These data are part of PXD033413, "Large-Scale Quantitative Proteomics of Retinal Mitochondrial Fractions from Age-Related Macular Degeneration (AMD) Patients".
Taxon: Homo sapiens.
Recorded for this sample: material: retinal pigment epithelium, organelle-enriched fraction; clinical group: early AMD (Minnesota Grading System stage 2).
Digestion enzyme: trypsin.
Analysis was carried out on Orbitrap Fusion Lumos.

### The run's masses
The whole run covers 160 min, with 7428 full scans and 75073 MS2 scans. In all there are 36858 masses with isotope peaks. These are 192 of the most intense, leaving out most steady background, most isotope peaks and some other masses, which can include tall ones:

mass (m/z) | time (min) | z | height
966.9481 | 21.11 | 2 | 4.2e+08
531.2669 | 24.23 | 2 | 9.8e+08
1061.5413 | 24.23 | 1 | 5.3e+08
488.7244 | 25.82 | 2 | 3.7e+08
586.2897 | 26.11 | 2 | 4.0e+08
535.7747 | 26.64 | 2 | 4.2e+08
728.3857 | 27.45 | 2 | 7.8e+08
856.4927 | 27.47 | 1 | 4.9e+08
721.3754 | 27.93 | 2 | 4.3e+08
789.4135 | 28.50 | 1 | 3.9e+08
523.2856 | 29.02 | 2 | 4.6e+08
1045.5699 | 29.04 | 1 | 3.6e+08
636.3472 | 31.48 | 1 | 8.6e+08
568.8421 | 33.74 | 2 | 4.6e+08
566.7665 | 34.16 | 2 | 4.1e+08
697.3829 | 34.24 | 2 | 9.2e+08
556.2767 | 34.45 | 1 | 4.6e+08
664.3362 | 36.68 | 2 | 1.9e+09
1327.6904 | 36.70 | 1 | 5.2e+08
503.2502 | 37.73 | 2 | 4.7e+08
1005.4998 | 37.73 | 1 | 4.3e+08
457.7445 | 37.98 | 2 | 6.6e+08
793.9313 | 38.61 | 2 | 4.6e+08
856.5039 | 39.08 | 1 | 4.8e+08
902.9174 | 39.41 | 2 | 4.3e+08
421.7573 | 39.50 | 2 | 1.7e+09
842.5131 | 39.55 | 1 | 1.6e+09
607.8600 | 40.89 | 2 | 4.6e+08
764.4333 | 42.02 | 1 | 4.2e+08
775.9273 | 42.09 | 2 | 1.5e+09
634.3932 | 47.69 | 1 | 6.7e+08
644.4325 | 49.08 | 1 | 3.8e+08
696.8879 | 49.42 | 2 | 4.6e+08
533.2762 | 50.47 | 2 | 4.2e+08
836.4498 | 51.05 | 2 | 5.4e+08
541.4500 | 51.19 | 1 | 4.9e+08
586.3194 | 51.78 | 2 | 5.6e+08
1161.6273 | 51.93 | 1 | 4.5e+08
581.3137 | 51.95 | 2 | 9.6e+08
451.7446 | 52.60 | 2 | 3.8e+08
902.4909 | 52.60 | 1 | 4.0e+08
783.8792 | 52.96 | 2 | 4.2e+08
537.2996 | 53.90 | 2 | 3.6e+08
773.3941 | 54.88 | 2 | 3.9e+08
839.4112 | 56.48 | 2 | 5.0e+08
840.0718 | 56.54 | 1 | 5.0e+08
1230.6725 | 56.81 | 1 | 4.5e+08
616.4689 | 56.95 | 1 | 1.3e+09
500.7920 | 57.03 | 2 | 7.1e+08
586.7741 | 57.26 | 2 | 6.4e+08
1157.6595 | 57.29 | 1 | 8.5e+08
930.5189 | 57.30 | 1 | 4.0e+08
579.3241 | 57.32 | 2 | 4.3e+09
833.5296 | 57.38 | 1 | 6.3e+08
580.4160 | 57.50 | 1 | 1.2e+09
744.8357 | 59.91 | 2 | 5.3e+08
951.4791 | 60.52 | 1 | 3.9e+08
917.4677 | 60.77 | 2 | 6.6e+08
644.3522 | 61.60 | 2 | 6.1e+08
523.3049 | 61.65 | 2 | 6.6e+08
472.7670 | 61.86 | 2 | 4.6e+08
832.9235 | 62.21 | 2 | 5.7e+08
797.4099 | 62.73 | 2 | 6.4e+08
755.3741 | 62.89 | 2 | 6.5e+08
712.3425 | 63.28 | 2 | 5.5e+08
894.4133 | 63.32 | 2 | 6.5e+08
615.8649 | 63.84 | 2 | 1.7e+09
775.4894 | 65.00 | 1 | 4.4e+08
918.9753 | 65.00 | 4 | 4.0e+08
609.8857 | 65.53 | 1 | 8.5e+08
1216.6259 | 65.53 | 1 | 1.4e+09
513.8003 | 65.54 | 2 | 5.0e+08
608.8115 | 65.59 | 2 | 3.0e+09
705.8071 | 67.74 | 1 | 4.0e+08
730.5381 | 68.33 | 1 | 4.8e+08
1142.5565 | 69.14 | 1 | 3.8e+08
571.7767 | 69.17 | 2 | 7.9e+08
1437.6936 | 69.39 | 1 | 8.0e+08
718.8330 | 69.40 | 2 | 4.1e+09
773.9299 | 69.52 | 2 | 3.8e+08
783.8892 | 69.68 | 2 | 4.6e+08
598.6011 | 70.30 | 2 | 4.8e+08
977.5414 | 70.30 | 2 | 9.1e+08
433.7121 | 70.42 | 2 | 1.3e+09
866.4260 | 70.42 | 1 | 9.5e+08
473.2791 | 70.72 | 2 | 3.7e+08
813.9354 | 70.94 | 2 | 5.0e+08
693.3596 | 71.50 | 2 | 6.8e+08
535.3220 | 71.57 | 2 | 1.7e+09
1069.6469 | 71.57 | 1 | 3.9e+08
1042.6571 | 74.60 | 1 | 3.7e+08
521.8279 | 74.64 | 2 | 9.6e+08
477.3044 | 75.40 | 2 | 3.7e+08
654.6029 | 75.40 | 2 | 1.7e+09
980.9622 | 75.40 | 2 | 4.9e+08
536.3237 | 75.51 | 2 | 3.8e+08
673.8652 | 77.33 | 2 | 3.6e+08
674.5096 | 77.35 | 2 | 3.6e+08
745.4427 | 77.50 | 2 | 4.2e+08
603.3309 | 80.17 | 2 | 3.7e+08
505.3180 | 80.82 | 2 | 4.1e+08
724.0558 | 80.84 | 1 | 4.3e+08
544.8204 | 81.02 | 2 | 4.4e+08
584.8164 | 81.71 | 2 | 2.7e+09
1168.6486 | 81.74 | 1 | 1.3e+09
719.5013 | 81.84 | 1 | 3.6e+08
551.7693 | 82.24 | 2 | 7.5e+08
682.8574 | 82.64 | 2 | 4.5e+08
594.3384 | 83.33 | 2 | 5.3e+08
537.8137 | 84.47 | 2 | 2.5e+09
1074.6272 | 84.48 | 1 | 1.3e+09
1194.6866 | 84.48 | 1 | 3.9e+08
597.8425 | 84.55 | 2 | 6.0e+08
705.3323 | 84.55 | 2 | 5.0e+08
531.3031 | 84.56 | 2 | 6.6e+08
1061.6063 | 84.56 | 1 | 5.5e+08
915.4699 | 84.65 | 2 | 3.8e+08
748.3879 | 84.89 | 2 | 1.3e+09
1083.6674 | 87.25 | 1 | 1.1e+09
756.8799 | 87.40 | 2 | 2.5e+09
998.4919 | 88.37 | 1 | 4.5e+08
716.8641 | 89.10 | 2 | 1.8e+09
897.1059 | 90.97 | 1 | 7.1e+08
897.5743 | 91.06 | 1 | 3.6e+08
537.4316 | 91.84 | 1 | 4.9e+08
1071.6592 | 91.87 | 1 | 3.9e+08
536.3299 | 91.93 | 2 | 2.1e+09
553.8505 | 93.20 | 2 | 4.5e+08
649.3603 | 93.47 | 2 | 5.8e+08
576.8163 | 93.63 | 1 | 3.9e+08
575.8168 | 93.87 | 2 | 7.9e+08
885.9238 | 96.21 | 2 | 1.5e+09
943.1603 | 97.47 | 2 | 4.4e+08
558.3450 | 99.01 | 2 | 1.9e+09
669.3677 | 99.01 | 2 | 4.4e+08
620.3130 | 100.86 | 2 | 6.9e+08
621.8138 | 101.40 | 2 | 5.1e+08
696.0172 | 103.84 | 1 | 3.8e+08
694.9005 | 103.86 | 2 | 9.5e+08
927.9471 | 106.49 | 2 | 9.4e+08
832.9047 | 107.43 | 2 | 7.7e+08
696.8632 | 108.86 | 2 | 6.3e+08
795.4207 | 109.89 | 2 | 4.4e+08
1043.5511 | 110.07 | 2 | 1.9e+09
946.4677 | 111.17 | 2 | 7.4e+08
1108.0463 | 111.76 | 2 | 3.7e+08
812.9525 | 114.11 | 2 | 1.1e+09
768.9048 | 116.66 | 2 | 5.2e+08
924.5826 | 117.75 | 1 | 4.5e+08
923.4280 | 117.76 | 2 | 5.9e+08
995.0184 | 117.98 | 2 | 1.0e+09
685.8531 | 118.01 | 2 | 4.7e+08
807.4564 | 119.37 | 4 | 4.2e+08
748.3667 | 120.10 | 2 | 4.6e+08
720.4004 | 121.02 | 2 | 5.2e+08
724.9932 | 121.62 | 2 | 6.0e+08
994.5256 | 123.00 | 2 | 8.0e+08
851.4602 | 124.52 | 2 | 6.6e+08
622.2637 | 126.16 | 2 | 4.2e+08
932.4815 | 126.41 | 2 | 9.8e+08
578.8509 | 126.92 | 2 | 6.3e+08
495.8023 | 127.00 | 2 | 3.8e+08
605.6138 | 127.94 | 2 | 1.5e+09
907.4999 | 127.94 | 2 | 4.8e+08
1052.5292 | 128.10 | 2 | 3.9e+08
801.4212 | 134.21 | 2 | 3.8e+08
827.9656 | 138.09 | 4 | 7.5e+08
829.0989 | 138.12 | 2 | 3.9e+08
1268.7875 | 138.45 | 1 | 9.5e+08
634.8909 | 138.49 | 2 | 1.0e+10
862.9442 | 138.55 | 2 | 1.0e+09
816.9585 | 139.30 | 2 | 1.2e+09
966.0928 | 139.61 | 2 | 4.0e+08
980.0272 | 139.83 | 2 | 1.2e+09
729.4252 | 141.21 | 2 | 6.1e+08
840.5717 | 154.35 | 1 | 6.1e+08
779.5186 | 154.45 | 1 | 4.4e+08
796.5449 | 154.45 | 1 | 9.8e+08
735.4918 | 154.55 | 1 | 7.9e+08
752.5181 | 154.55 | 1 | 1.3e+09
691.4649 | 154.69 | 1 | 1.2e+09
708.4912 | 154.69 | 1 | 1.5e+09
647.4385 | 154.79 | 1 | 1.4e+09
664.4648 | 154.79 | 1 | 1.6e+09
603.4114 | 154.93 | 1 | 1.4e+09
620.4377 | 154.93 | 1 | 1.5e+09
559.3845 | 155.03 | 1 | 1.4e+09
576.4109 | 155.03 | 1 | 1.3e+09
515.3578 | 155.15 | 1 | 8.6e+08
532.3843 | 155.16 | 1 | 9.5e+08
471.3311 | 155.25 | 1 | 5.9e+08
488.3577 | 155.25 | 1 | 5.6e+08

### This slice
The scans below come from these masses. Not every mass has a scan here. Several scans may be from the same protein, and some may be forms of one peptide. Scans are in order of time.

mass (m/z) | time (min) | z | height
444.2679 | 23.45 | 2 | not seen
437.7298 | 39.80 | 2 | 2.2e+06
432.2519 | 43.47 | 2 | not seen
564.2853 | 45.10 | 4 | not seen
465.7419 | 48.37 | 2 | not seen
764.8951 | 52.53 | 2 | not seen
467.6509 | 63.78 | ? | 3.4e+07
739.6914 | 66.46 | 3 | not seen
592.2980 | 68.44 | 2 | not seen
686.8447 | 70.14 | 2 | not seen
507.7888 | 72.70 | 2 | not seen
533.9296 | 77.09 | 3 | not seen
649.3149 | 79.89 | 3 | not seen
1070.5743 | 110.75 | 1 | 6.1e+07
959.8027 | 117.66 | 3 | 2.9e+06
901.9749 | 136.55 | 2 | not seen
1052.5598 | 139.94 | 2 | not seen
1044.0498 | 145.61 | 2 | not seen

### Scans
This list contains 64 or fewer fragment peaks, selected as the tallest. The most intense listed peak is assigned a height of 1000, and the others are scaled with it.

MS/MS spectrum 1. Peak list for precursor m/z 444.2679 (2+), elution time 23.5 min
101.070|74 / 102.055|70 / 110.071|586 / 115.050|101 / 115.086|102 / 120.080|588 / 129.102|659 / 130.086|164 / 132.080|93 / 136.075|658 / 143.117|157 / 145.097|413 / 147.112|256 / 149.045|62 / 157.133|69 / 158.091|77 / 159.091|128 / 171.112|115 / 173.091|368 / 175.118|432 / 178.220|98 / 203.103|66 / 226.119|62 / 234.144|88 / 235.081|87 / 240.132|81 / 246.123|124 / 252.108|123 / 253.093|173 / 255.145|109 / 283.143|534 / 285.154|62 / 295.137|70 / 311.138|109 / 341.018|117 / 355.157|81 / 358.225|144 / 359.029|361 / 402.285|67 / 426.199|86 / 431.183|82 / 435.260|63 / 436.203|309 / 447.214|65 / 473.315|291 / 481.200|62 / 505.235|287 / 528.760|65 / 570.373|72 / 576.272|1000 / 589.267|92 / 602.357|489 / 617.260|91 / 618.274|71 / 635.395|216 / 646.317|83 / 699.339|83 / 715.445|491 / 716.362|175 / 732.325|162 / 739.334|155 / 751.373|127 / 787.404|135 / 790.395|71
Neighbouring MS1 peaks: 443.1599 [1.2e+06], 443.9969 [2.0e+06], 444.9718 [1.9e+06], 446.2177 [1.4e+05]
Top hit: TALEAVKR
Conf.: 0.99
Could also be: none
Peak identities:
175.118,y1
402.285,y3
473.315,y4
602.357,y5
715.445,y6
358.225,y6^2
173.091,b2
158.091,y1-17
145.097,a2
435.260,parent-18^2
102.055,imm(E)

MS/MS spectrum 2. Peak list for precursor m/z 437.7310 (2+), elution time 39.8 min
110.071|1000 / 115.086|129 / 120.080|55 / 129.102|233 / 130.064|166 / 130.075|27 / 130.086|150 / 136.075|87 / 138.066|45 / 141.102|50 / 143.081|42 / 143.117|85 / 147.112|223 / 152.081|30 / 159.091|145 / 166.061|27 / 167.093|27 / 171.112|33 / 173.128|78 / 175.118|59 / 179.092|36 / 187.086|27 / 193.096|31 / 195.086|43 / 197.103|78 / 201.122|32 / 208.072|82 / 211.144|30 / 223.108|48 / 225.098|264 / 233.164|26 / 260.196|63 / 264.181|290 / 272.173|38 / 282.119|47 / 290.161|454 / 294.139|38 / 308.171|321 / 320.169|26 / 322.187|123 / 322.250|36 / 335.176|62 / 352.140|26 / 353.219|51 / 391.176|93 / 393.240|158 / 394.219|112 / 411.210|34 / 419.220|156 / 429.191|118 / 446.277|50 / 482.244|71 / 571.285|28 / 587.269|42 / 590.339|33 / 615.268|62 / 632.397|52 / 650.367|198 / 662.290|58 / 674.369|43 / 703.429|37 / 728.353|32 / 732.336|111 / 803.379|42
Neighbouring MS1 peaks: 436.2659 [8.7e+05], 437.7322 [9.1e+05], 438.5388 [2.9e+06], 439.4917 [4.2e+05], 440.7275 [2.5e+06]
Top hit: SHGFWLK
Conf.: 0.99
Could also be: none
Peak identities:
147.112,y1
260.196,y2
446.277,y3
650.367,y5
394.219,y6^2
225.098,b2
282.119,b3
429.191,b4
615.268,b5
728.353,b6
129.102,y1-18
130.086,y1-17
197.103,a2
587.269,a5
391.176,int(GFW)
110.071,imm(H)
120.080,imm(F)
159.091,imm(W)
Likely interfering peptide: AASYFGMK (2+), giving b2 143.081, y3 335.176, y4 482.244, y6 732.336, y7 803.379

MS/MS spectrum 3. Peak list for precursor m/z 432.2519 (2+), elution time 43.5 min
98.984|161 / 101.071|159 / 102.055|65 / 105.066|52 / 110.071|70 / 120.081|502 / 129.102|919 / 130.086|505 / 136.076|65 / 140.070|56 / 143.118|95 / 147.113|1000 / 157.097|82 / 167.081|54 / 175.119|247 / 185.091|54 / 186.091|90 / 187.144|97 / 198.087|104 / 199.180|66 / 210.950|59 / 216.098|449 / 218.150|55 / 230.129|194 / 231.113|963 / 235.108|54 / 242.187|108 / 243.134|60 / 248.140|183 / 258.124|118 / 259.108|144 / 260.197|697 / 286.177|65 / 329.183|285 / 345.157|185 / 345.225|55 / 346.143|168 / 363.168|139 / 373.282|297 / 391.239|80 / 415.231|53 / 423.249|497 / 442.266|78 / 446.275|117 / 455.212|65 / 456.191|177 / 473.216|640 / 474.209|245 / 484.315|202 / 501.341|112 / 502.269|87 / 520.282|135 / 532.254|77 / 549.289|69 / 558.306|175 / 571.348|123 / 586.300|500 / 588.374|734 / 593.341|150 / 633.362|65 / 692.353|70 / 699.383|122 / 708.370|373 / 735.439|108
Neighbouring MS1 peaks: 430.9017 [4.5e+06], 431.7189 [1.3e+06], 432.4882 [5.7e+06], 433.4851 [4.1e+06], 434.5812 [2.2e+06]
Top hit: QFSQILK
Conf.: 0.99
Could also be: none
Peak identities:
147.113,y1
260.197,y2
373.282,y3
501.341,y4
588.374,y5
735.439,y6
363.168,b3
129.102,y1-18
130.086,y1-17
242.187,y2-18
484.315,y4-17
571.348,y5-17
286.177,y5-17^2
258.124,b2-18
259.108,b2-17
345.157,b3-18
346.143,b3-17
473.216,b4-18
586.300,b5-18
699.383,b6-18
101.071,a1
248.140,a2
423.249,parent-18^2
198.087,int(SQ-18)
216.098,int(SQ)
235.108,int(FS)
329.183,int(SQI)
442.266,int(SQIL)
120.081,imm(F)

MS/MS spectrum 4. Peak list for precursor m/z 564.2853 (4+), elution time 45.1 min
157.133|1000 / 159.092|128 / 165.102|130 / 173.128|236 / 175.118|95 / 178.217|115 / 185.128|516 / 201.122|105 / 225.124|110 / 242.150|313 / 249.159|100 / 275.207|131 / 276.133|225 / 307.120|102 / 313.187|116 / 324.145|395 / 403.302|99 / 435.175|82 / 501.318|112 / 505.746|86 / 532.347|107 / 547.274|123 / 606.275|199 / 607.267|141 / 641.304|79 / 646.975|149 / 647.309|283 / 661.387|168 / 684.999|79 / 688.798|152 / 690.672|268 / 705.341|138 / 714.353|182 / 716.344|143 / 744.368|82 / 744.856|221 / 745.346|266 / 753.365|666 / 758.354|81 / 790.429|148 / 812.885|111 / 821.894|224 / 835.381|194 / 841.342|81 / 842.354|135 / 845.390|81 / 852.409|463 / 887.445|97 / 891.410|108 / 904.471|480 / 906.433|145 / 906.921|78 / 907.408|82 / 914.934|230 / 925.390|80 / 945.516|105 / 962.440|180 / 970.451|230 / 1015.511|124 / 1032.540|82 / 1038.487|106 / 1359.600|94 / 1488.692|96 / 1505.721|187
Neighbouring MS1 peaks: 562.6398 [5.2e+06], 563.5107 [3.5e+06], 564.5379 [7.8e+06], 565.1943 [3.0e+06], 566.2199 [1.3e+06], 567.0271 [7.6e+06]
Top hit: LALQWHPDNFQNEEEKKK
Conf.: 0.99
Could also be: none
Peak identities:
275.207,y2
403.302,y3
532.347,y4
661.387,y5
790.429,y6
904.471,y7
1032.540,y8
1505.721,y12
753.365,y12^2
821.894,y13^2
914.934,y14^2
690.672,y16^3
714.353,y17^3
185.128,b2
887.445,y7-17
1015.511,y8-17
1488.692,y12-17
744.856,y12-17^2
812.885,y13-18^2
970.451,y15-17^2
157.133,a2
242.150,int(LQ)
276.133,int(FQ)
313.187,int(ALQ)
324.145,int(WH)
159.092,imm(W)

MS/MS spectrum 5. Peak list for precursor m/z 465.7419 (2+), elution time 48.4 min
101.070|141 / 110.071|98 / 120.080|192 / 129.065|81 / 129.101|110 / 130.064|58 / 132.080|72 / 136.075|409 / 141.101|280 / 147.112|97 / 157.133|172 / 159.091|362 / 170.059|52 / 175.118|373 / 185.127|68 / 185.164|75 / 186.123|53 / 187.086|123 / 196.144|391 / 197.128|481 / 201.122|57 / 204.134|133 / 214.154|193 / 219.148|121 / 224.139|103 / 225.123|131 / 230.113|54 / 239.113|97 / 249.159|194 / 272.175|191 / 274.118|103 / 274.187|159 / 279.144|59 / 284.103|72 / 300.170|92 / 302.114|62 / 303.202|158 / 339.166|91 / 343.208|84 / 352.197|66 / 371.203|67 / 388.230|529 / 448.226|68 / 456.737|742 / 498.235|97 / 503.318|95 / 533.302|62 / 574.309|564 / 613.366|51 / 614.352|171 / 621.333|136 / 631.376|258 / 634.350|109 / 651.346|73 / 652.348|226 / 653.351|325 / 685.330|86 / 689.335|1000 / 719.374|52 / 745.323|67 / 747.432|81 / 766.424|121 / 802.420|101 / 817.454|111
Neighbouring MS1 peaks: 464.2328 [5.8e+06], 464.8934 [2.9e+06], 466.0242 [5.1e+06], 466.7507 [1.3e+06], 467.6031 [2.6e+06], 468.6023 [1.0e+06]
Top hit: QLDWNVR
Conf.: 0.99
Could also be: none
Peak identities:
175.118,y1
274.187,y2
388.230,y3
574.309,y4
689.335,y5
802.420,y6
371.203,y3-17
279.144,y4-17^2
224.139,b2-18
225.123,b2-17
339.166,b3-18
101.070,a1
214.154,a2
456.737,parent-18^2
274.118,int(DW-28)
302.114,int(DW)
159.091,imm(W)

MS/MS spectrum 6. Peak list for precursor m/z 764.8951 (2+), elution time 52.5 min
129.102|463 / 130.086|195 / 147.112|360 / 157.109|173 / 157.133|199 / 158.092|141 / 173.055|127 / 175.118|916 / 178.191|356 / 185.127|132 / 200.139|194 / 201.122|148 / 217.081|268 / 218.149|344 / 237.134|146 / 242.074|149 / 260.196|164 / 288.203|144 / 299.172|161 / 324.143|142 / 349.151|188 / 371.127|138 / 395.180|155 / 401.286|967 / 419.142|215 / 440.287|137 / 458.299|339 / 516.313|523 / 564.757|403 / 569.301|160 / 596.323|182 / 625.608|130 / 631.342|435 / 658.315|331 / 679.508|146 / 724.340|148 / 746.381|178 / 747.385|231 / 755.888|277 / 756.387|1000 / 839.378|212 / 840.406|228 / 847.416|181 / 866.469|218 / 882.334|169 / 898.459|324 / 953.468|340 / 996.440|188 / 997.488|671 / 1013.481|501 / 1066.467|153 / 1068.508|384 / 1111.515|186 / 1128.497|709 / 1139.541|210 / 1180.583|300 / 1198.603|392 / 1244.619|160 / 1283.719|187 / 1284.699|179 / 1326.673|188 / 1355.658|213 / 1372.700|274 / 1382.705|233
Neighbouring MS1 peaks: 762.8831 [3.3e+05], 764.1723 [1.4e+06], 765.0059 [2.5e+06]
Top hit: RQFHLTDDDLLR
Conf.: 0.99
Could also be: none
Peak identities:
175.118,y1
288.203,y2
401.286,y3
516.313,y4
631.342,y5
746.381,y6
847.416,y7
1244.619,y10
1372.700,y11
569.301,b4
898.459,b7
1013.481,b8
1128.497,b9
564.757,b9^2
157.109,y1-18
158.092,y1-17
1355.658,y11-17
996.440,b8-17
755.888,parent-18^2
756.387,parent-17^2
217.081,int(TD)

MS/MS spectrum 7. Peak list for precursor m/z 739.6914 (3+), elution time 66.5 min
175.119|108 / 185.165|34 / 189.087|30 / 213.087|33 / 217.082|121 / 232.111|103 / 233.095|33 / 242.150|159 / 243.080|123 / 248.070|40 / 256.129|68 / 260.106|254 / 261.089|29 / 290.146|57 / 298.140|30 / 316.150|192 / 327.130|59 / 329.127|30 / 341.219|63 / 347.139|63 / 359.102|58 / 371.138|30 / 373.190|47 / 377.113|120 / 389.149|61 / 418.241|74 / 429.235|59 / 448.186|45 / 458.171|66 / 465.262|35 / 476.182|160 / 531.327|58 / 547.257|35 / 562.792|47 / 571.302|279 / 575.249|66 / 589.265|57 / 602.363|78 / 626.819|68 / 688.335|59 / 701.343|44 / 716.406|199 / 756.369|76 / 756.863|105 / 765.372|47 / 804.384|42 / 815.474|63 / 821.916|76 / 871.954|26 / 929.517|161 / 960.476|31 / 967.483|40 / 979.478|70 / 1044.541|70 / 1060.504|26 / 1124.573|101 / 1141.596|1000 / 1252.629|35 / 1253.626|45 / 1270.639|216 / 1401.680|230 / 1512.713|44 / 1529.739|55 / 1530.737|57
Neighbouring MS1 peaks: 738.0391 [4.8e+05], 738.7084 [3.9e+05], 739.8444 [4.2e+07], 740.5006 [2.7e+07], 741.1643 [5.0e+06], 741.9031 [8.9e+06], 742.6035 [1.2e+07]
Top hit: VC(+57.02)SEVLQMEPDNVNALKDR
Conf.: 0.99
Could also be: none
Peak identities:
175.119,y1
290.146,y2
418.241,y3
531.327,y4
602.363,y5
716.406,y6
815.474,y7
929.517,y8
465.262,y8^2
1044.541,y9
1141.596,y10
571.302,y10^2
1270.639,y11
1401.680,y12
701.343,y12^2
1529.739,y13
765.372,y13^2
821.916,y14^2
979.478,y17^2
260.106,b2
347.139,b3
476.182,b4
575.249,b5
688.335,b6
1124.573,y10-17
562.792,y10-17^2
1252.629,y11-18
626.819,y11-18^2
1512.713,y13-17
756.369,y13-18^2
756.863,y13-17^2
329.127,b3-18
458.171,b4-18
232.111,a2
448.186,a4
547.257,a5
189.087,int(SE-28)
213.087,int(PD)
217.082,int(SE)
233.095,int(ME-28)
242.150,int(LQ)
243.080,int(ME-18)
248.070,int(C(+57.02)S)
261.089,int(ME)
298.140,int(SEV-18)
316.150,int(SEV)
327.130,int(PDN)
341.219,int(VLQ)
359.102,int(C(+57.02)SE-18)
371.138,int(QME-18)
373.190,int(LQM)
377.113,int(C(+57.02)SE)
389.149,int(QME)
429.235,int(SEVL)
1253.626,y11-18 13C
1530.737,y13 13C

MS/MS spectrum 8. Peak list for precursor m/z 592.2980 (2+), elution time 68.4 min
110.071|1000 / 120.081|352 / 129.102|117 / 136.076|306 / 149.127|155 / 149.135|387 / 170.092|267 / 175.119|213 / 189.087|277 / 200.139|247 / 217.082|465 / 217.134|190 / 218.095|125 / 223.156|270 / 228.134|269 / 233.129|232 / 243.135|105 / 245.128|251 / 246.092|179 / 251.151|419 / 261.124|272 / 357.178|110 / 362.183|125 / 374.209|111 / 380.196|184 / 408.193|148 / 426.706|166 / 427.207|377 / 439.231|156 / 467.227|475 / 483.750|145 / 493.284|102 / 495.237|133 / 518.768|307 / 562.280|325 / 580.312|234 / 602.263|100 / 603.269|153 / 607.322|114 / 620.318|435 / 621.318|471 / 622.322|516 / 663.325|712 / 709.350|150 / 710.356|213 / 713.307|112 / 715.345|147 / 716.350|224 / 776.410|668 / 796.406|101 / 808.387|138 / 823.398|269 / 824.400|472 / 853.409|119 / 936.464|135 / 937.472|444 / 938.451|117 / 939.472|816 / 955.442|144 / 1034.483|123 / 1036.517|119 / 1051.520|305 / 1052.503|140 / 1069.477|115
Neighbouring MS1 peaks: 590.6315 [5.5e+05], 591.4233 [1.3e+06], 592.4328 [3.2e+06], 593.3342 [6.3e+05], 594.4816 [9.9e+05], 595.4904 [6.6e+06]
Top hit: FPYLTGQMAR
Conf.: 0.99
Could also be: none
Peak identities:
175.119,y1
562.280,y5
663.325,y6
776.410,y7
939.472,y8
1036.517,y9
518.768,y9^2
245.128,b2
408.193,b3
622.322,b5
938.451,b8
217.134,a2
380.196,a3
374.209,int(PYL)
120.081,imm(F)
136.076,imm(Y)

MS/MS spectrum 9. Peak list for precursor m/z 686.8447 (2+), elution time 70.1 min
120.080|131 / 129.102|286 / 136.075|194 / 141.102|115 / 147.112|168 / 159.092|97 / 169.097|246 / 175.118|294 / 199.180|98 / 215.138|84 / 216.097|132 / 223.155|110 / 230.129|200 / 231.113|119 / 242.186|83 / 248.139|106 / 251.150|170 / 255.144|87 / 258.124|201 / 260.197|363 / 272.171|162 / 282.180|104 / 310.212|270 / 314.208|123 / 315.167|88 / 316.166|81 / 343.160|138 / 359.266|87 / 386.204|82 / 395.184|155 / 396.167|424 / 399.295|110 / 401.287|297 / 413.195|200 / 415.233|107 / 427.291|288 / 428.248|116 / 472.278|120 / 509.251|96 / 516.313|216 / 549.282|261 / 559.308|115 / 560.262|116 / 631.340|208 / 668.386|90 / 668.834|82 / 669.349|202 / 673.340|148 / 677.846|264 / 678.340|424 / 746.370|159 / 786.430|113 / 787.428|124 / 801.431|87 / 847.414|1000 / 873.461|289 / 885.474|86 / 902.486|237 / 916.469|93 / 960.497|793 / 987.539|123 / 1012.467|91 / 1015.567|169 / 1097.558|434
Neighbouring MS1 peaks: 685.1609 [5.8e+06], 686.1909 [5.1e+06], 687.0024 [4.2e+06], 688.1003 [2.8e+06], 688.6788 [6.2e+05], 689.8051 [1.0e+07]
Relative to scan 6, this peptide measures about 156.10 Da lighter. Shared peaks include that scan's y1, y3, y4, y5, y6 and y7. Shifted by that mass: scan 6's b4 to 413.195 (b3 here).
Top hit: QFHLTDDDLLR
Conf.: 0.99
Could also be: none
Peak identities:
175.118,y1
401.287,y3
516.313,y4
631.340,y5
746.370,y6
847.414,y7
960.497,y8
1097.558,y9
549.282,y9^2
413.195,b3
258.124,b2-18
395.184,b3-18
396.167,b3-17
509.251,b4-17
248.139,a2
677.846,parent-18^2
678.340,parent-17^2
215.138,int(LT)
223.155,int(HL-28)
251.150,int(HL)
120.080,imm(F)

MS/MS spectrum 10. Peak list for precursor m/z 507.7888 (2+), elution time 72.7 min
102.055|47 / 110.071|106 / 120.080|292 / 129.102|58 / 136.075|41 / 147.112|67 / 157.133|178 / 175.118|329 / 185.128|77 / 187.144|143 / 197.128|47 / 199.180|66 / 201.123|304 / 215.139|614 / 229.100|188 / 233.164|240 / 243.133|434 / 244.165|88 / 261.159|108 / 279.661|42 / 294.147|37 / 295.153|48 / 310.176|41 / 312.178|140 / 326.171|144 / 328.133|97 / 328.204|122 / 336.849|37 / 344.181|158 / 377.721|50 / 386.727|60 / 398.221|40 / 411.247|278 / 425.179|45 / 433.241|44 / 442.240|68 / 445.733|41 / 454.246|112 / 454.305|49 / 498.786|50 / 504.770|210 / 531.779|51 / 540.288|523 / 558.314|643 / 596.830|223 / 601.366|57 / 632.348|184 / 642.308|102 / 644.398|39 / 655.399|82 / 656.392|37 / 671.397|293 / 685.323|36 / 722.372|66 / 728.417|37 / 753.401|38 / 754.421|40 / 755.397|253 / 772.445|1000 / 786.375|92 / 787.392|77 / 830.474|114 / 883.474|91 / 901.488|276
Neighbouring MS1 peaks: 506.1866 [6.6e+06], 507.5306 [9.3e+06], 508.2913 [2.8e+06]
Top hit: LETLFVHR
Conf.: 0.99
Could also be: none
Peak identities:
175.118,y1
312.178,y2
411.247,y3
558.314,y4
279.661,y4^2
671.397,y5
772.445,y6
386.727,y6^2
901.488,y7
243.133,b2
344.181,b3
295.153,y2-17
377.721,y6-18^2
883.474,y7-18
442.240,y7-18^2
326.171,b3-18
215.139,a2
498.786,parent-18^2
233.164,int(LF-28)
261.159,int(LF)
102.055,imm(E)
110.071,imm(H)
120.080,imm(F)

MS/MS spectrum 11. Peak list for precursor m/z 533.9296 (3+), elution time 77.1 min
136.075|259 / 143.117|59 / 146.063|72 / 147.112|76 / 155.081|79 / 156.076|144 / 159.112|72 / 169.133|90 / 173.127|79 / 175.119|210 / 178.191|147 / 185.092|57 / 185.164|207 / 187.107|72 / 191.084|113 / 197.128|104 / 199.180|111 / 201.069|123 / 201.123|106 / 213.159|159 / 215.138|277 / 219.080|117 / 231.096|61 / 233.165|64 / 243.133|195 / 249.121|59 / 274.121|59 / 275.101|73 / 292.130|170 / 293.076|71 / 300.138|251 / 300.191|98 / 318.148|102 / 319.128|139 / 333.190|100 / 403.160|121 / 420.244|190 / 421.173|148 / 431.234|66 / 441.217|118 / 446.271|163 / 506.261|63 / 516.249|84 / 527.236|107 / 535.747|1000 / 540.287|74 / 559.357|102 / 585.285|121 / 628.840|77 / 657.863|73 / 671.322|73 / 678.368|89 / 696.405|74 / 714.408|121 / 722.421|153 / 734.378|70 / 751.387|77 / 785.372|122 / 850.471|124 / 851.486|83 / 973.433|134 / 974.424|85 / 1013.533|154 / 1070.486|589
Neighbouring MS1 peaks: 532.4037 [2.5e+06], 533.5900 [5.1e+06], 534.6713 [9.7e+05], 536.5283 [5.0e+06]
Top hit: MSVIVPGMNMVHER
Conf.: 0.99
Could also be: none
Peak identities:
175.119,y1
441.217,y3
540.287,y4
785.372,y6
973.433,y8
1070.486,y9
535.747,y9^2
585.285,y10^2
219.080,b2
318.148,b3
431.234,b4
527.236,y9-17^2
201.069,b2-18
300.138,b3-18
191.084,a2
300.191,int(SVI)

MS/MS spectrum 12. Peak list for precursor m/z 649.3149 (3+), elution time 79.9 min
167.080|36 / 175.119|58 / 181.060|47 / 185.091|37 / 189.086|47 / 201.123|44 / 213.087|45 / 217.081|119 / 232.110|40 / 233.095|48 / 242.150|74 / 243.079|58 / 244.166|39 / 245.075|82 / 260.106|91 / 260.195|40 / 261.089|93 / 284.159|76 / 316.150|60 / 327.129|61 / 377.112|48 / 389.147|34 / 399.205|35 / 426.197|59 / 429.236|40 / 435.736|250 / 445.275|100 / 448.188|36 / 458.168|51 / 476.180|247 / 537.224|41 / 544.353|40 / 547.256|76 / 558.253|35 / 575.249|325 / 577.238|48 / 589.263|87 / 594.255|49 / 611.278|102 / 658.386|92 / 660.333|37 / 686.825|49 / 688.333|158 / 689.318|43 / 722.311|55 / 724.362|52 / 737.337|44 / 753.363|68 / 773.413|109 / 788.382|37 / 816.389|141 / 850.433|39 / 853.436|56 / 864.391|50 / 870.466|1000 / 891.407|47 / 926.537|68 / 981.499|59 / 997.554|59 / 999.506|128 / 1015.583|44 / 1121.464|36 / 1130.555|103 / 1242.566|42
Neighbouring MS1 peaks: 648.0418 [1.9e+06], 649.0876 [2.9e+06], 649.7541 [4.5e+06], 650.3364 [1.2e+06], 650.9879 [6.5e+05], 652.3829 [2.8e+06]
Compared with scan 7, the neutral mass is about 271.13 Da lighter. Recurring here: scan 7's b2, b4, b5 and b6. Moved by the same mass: that scan's y4 to 260.195 (y2 here), y6 to 445.275 (y4 here), y8 to 658.386 (y6 here), y9 to 773.413 (y7 here), y10 to 870.466 (y8 here).
Top hit: VC(+57.02)SEVLQMEPDNVNALK
Conf.: 0.99
Could also be: none
Peak identities:
260.195,y2
445.275,y4
658.386,y6
773.413,y7
870.466,y8
435.736,y8^2
999.506,y9
1130.555,y10
260.106,b2
476.180,b4
575.249,b5
688.333,b6
816.389,b7
853.436,y8-17
981.499,y9-18
458.168,b4-18
232.110,a2
448.188,a4
547.256,a5
660.333,a6
185.091,int(PD-28)
189.086,int(SE-28)
213.087,int(PD)
217.081,int(SE)
233.095,int(ME-28)
242.150,int(LQ)
243.079,int(ME-18)
261.089,int(ME)
316.150,int(SEV)
327.129,int(PDN)
377.112,int(C(+57.02)SE)
389.147,int(QME)
426.197,int(PDNV)
429.236,int(SEVL)
611.278,int(PDNVNA)

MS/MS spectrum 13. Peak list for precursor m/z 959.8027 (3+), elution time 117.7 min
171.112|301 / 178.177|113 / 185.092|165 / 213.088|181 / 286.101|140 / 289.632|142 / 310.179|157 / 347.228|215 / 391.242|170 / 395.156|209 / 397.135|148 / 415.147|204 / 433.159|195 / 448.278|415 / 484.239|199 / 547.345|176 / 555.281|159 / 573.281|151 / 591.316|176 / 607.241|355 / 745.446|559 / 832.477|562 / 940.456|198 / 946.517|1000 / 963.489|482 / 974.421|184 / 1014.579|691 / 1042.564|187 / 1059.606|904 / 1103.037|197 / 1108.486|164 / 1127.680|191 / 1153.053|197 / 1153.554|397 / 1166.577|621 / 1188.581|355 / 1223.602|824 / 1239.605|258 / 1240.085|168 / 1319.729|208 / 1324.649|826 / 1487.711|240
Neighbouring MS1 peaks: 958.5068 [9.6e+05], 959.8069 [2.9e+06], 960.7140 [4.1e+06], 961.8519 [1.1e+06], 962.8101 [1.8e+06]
Top hit: GLETTATYDPETQEFILNSPTVTSIK, carrying a sodium ion in place of a proton (+21.982 Da) at an undetermined site
Conf.: 0.40
Could also be: another sequence or form (prob. 0.60)
Peak identities:
347.228,y3
448.278,y4
547.345,y5
745.446,y7
832.477,y8
946.517,y9
1059.606,y10
963.489,y17^2
1153.053,y20^2
1188.581,y21^2
171.112,b2
573.281,b6
1042.564,y10-17
484.239,b5-18
555.281,b6-18
185.092,int(SP)
213.088,int(DP)
1153.554,y20^2 13C

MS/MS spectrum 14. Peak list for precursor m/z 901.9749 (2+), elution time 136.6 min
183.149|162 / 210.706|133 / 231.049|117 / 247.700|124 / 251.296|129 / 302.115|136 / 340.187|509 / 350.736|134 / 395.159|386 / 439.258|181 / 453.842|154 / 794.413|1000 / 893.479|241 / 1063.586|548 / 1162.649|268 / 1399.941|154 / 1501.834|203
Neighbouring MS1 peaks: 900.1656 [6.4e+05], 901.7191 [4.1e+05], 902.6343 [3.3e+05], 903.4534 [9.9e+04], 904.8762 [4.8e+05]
Top hit: (+42.01)-MQPLEVGLVPAPAGEPR
Conf.: 0.90
Could also be: none
Peak identities:
794.413,y8
893.479,y9
1063.586,y11
1162.649,y12
1501.834,y15
302.115,b2
340.187,int(PLE)

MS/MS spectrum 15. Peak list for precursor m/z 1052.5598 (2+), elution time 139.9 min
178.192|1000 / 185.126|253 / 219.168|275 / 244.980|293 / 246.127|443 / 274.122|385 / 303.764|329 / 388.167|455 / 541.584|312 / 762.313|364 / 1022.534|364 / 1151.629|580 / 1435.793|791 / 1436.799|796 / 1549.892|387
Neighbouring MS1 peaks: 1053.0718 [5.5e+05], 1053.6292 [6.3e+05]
Top hit: C(+57.02)LNPALGNLTALTYLNLSR
Conf.: 0.60
Could also be: another sequence or form (prob. 0.40)
Peak identities:
1151.629,y10
1435.793,y13
274.122,b2
388.167,b3
246.127,a2
1436.799,y13 13C

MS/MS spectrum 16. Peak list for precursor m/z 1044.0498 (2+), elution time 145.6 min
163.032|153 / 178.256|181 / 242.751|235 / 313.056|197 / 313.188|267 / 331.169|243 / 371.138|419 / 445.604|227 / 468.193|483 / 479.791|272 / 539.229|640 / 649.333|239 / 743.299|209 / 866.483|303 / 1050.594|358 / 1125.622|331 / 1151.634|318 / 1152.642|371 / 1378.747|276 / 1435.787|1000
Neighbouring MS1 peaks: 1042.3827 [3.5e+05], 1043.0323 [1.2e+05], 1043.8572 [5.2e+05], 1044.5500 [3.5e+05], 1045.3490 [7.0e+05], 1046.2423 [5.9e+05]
Top hit: C(+57.02)LN(-17.03)PALGNLTALTYLNLSR
Conf.: 0.40
Could also be: another sequence or form (prob. 0.60)
Peak identities:
866.483,y7
1050.594,y9
1151.634,y10
1378.747,y12
1435.787,y13
371.138,b3
468.193,b4
539.229,b5
1152.642,y10 13C

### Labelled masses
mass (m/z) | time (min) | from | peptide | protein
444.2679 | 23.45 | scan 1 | TALEAVKR | LRCH4
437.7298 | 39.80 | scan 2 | SHGFWLK | TMEM231
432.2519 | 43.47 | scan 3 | QFSQILK | GBE1
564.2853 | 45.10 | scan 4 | LALQWHPDNFQNEEEKKK | DNAJC3
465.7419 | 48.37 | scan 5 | QLDWNVR | CERS5
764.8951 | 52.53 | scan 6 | RQFHLTDDDLLR | GBE1
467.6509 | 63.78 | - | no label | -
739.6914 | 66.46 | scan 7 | VC(+57.02)SEVLQMEPDNVNALKDR | DNAJC3
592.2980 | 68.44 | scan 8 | FPYLTGQMAR | VEPH1
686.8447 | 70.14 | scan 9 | QFHLTDDDLLR | GBE1
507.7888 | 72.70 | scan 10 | LETLFVHR | TECR
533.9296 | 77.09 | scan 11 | MSVIVPGMNMVHER | TUB
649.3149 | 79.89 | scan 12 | VC(+57.02)SEVLQMEPDNVNALK | DNAJC3
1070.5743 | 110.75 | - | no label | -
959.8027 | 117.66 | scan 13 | GLETTATYDPETQEFILNSPTVTSIK with a sodium ion in place of a proton (+21.982 Da) (unlocalised) (only a guess) | ACOX1, if the peptide is right
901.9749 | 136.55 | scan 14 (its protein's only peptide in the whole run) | (+42.01)-MQPLEVGLVPAPAGEPR | CYB561D1 (rests on one peptide)
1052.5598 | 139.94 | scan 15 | C(+57.02)LNPALGNLTALTYLNLSR (uncertain) | LRCH4, if the peptide is right
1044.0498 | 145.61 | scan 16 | C(+57.02)LN(-17.03)PALGNLTALTYLNLSR (only a guess) | LRCH4, if the peptide is right

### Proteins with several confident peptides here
- Scans 3, 6 and 9: 3 peptides of 1,4-alpha-glucan-branching enzyme (GBE1, Q04446). These scans cover residues 51-57 and 565-576 of its 702 residues.
- Scans 4, 7 and 12: 3 peptides of DnaJ homolog subfamily C member 3 (DNAJC3, Q13217). These scans cover residues 328-346 and 417-434 of its 504 residues.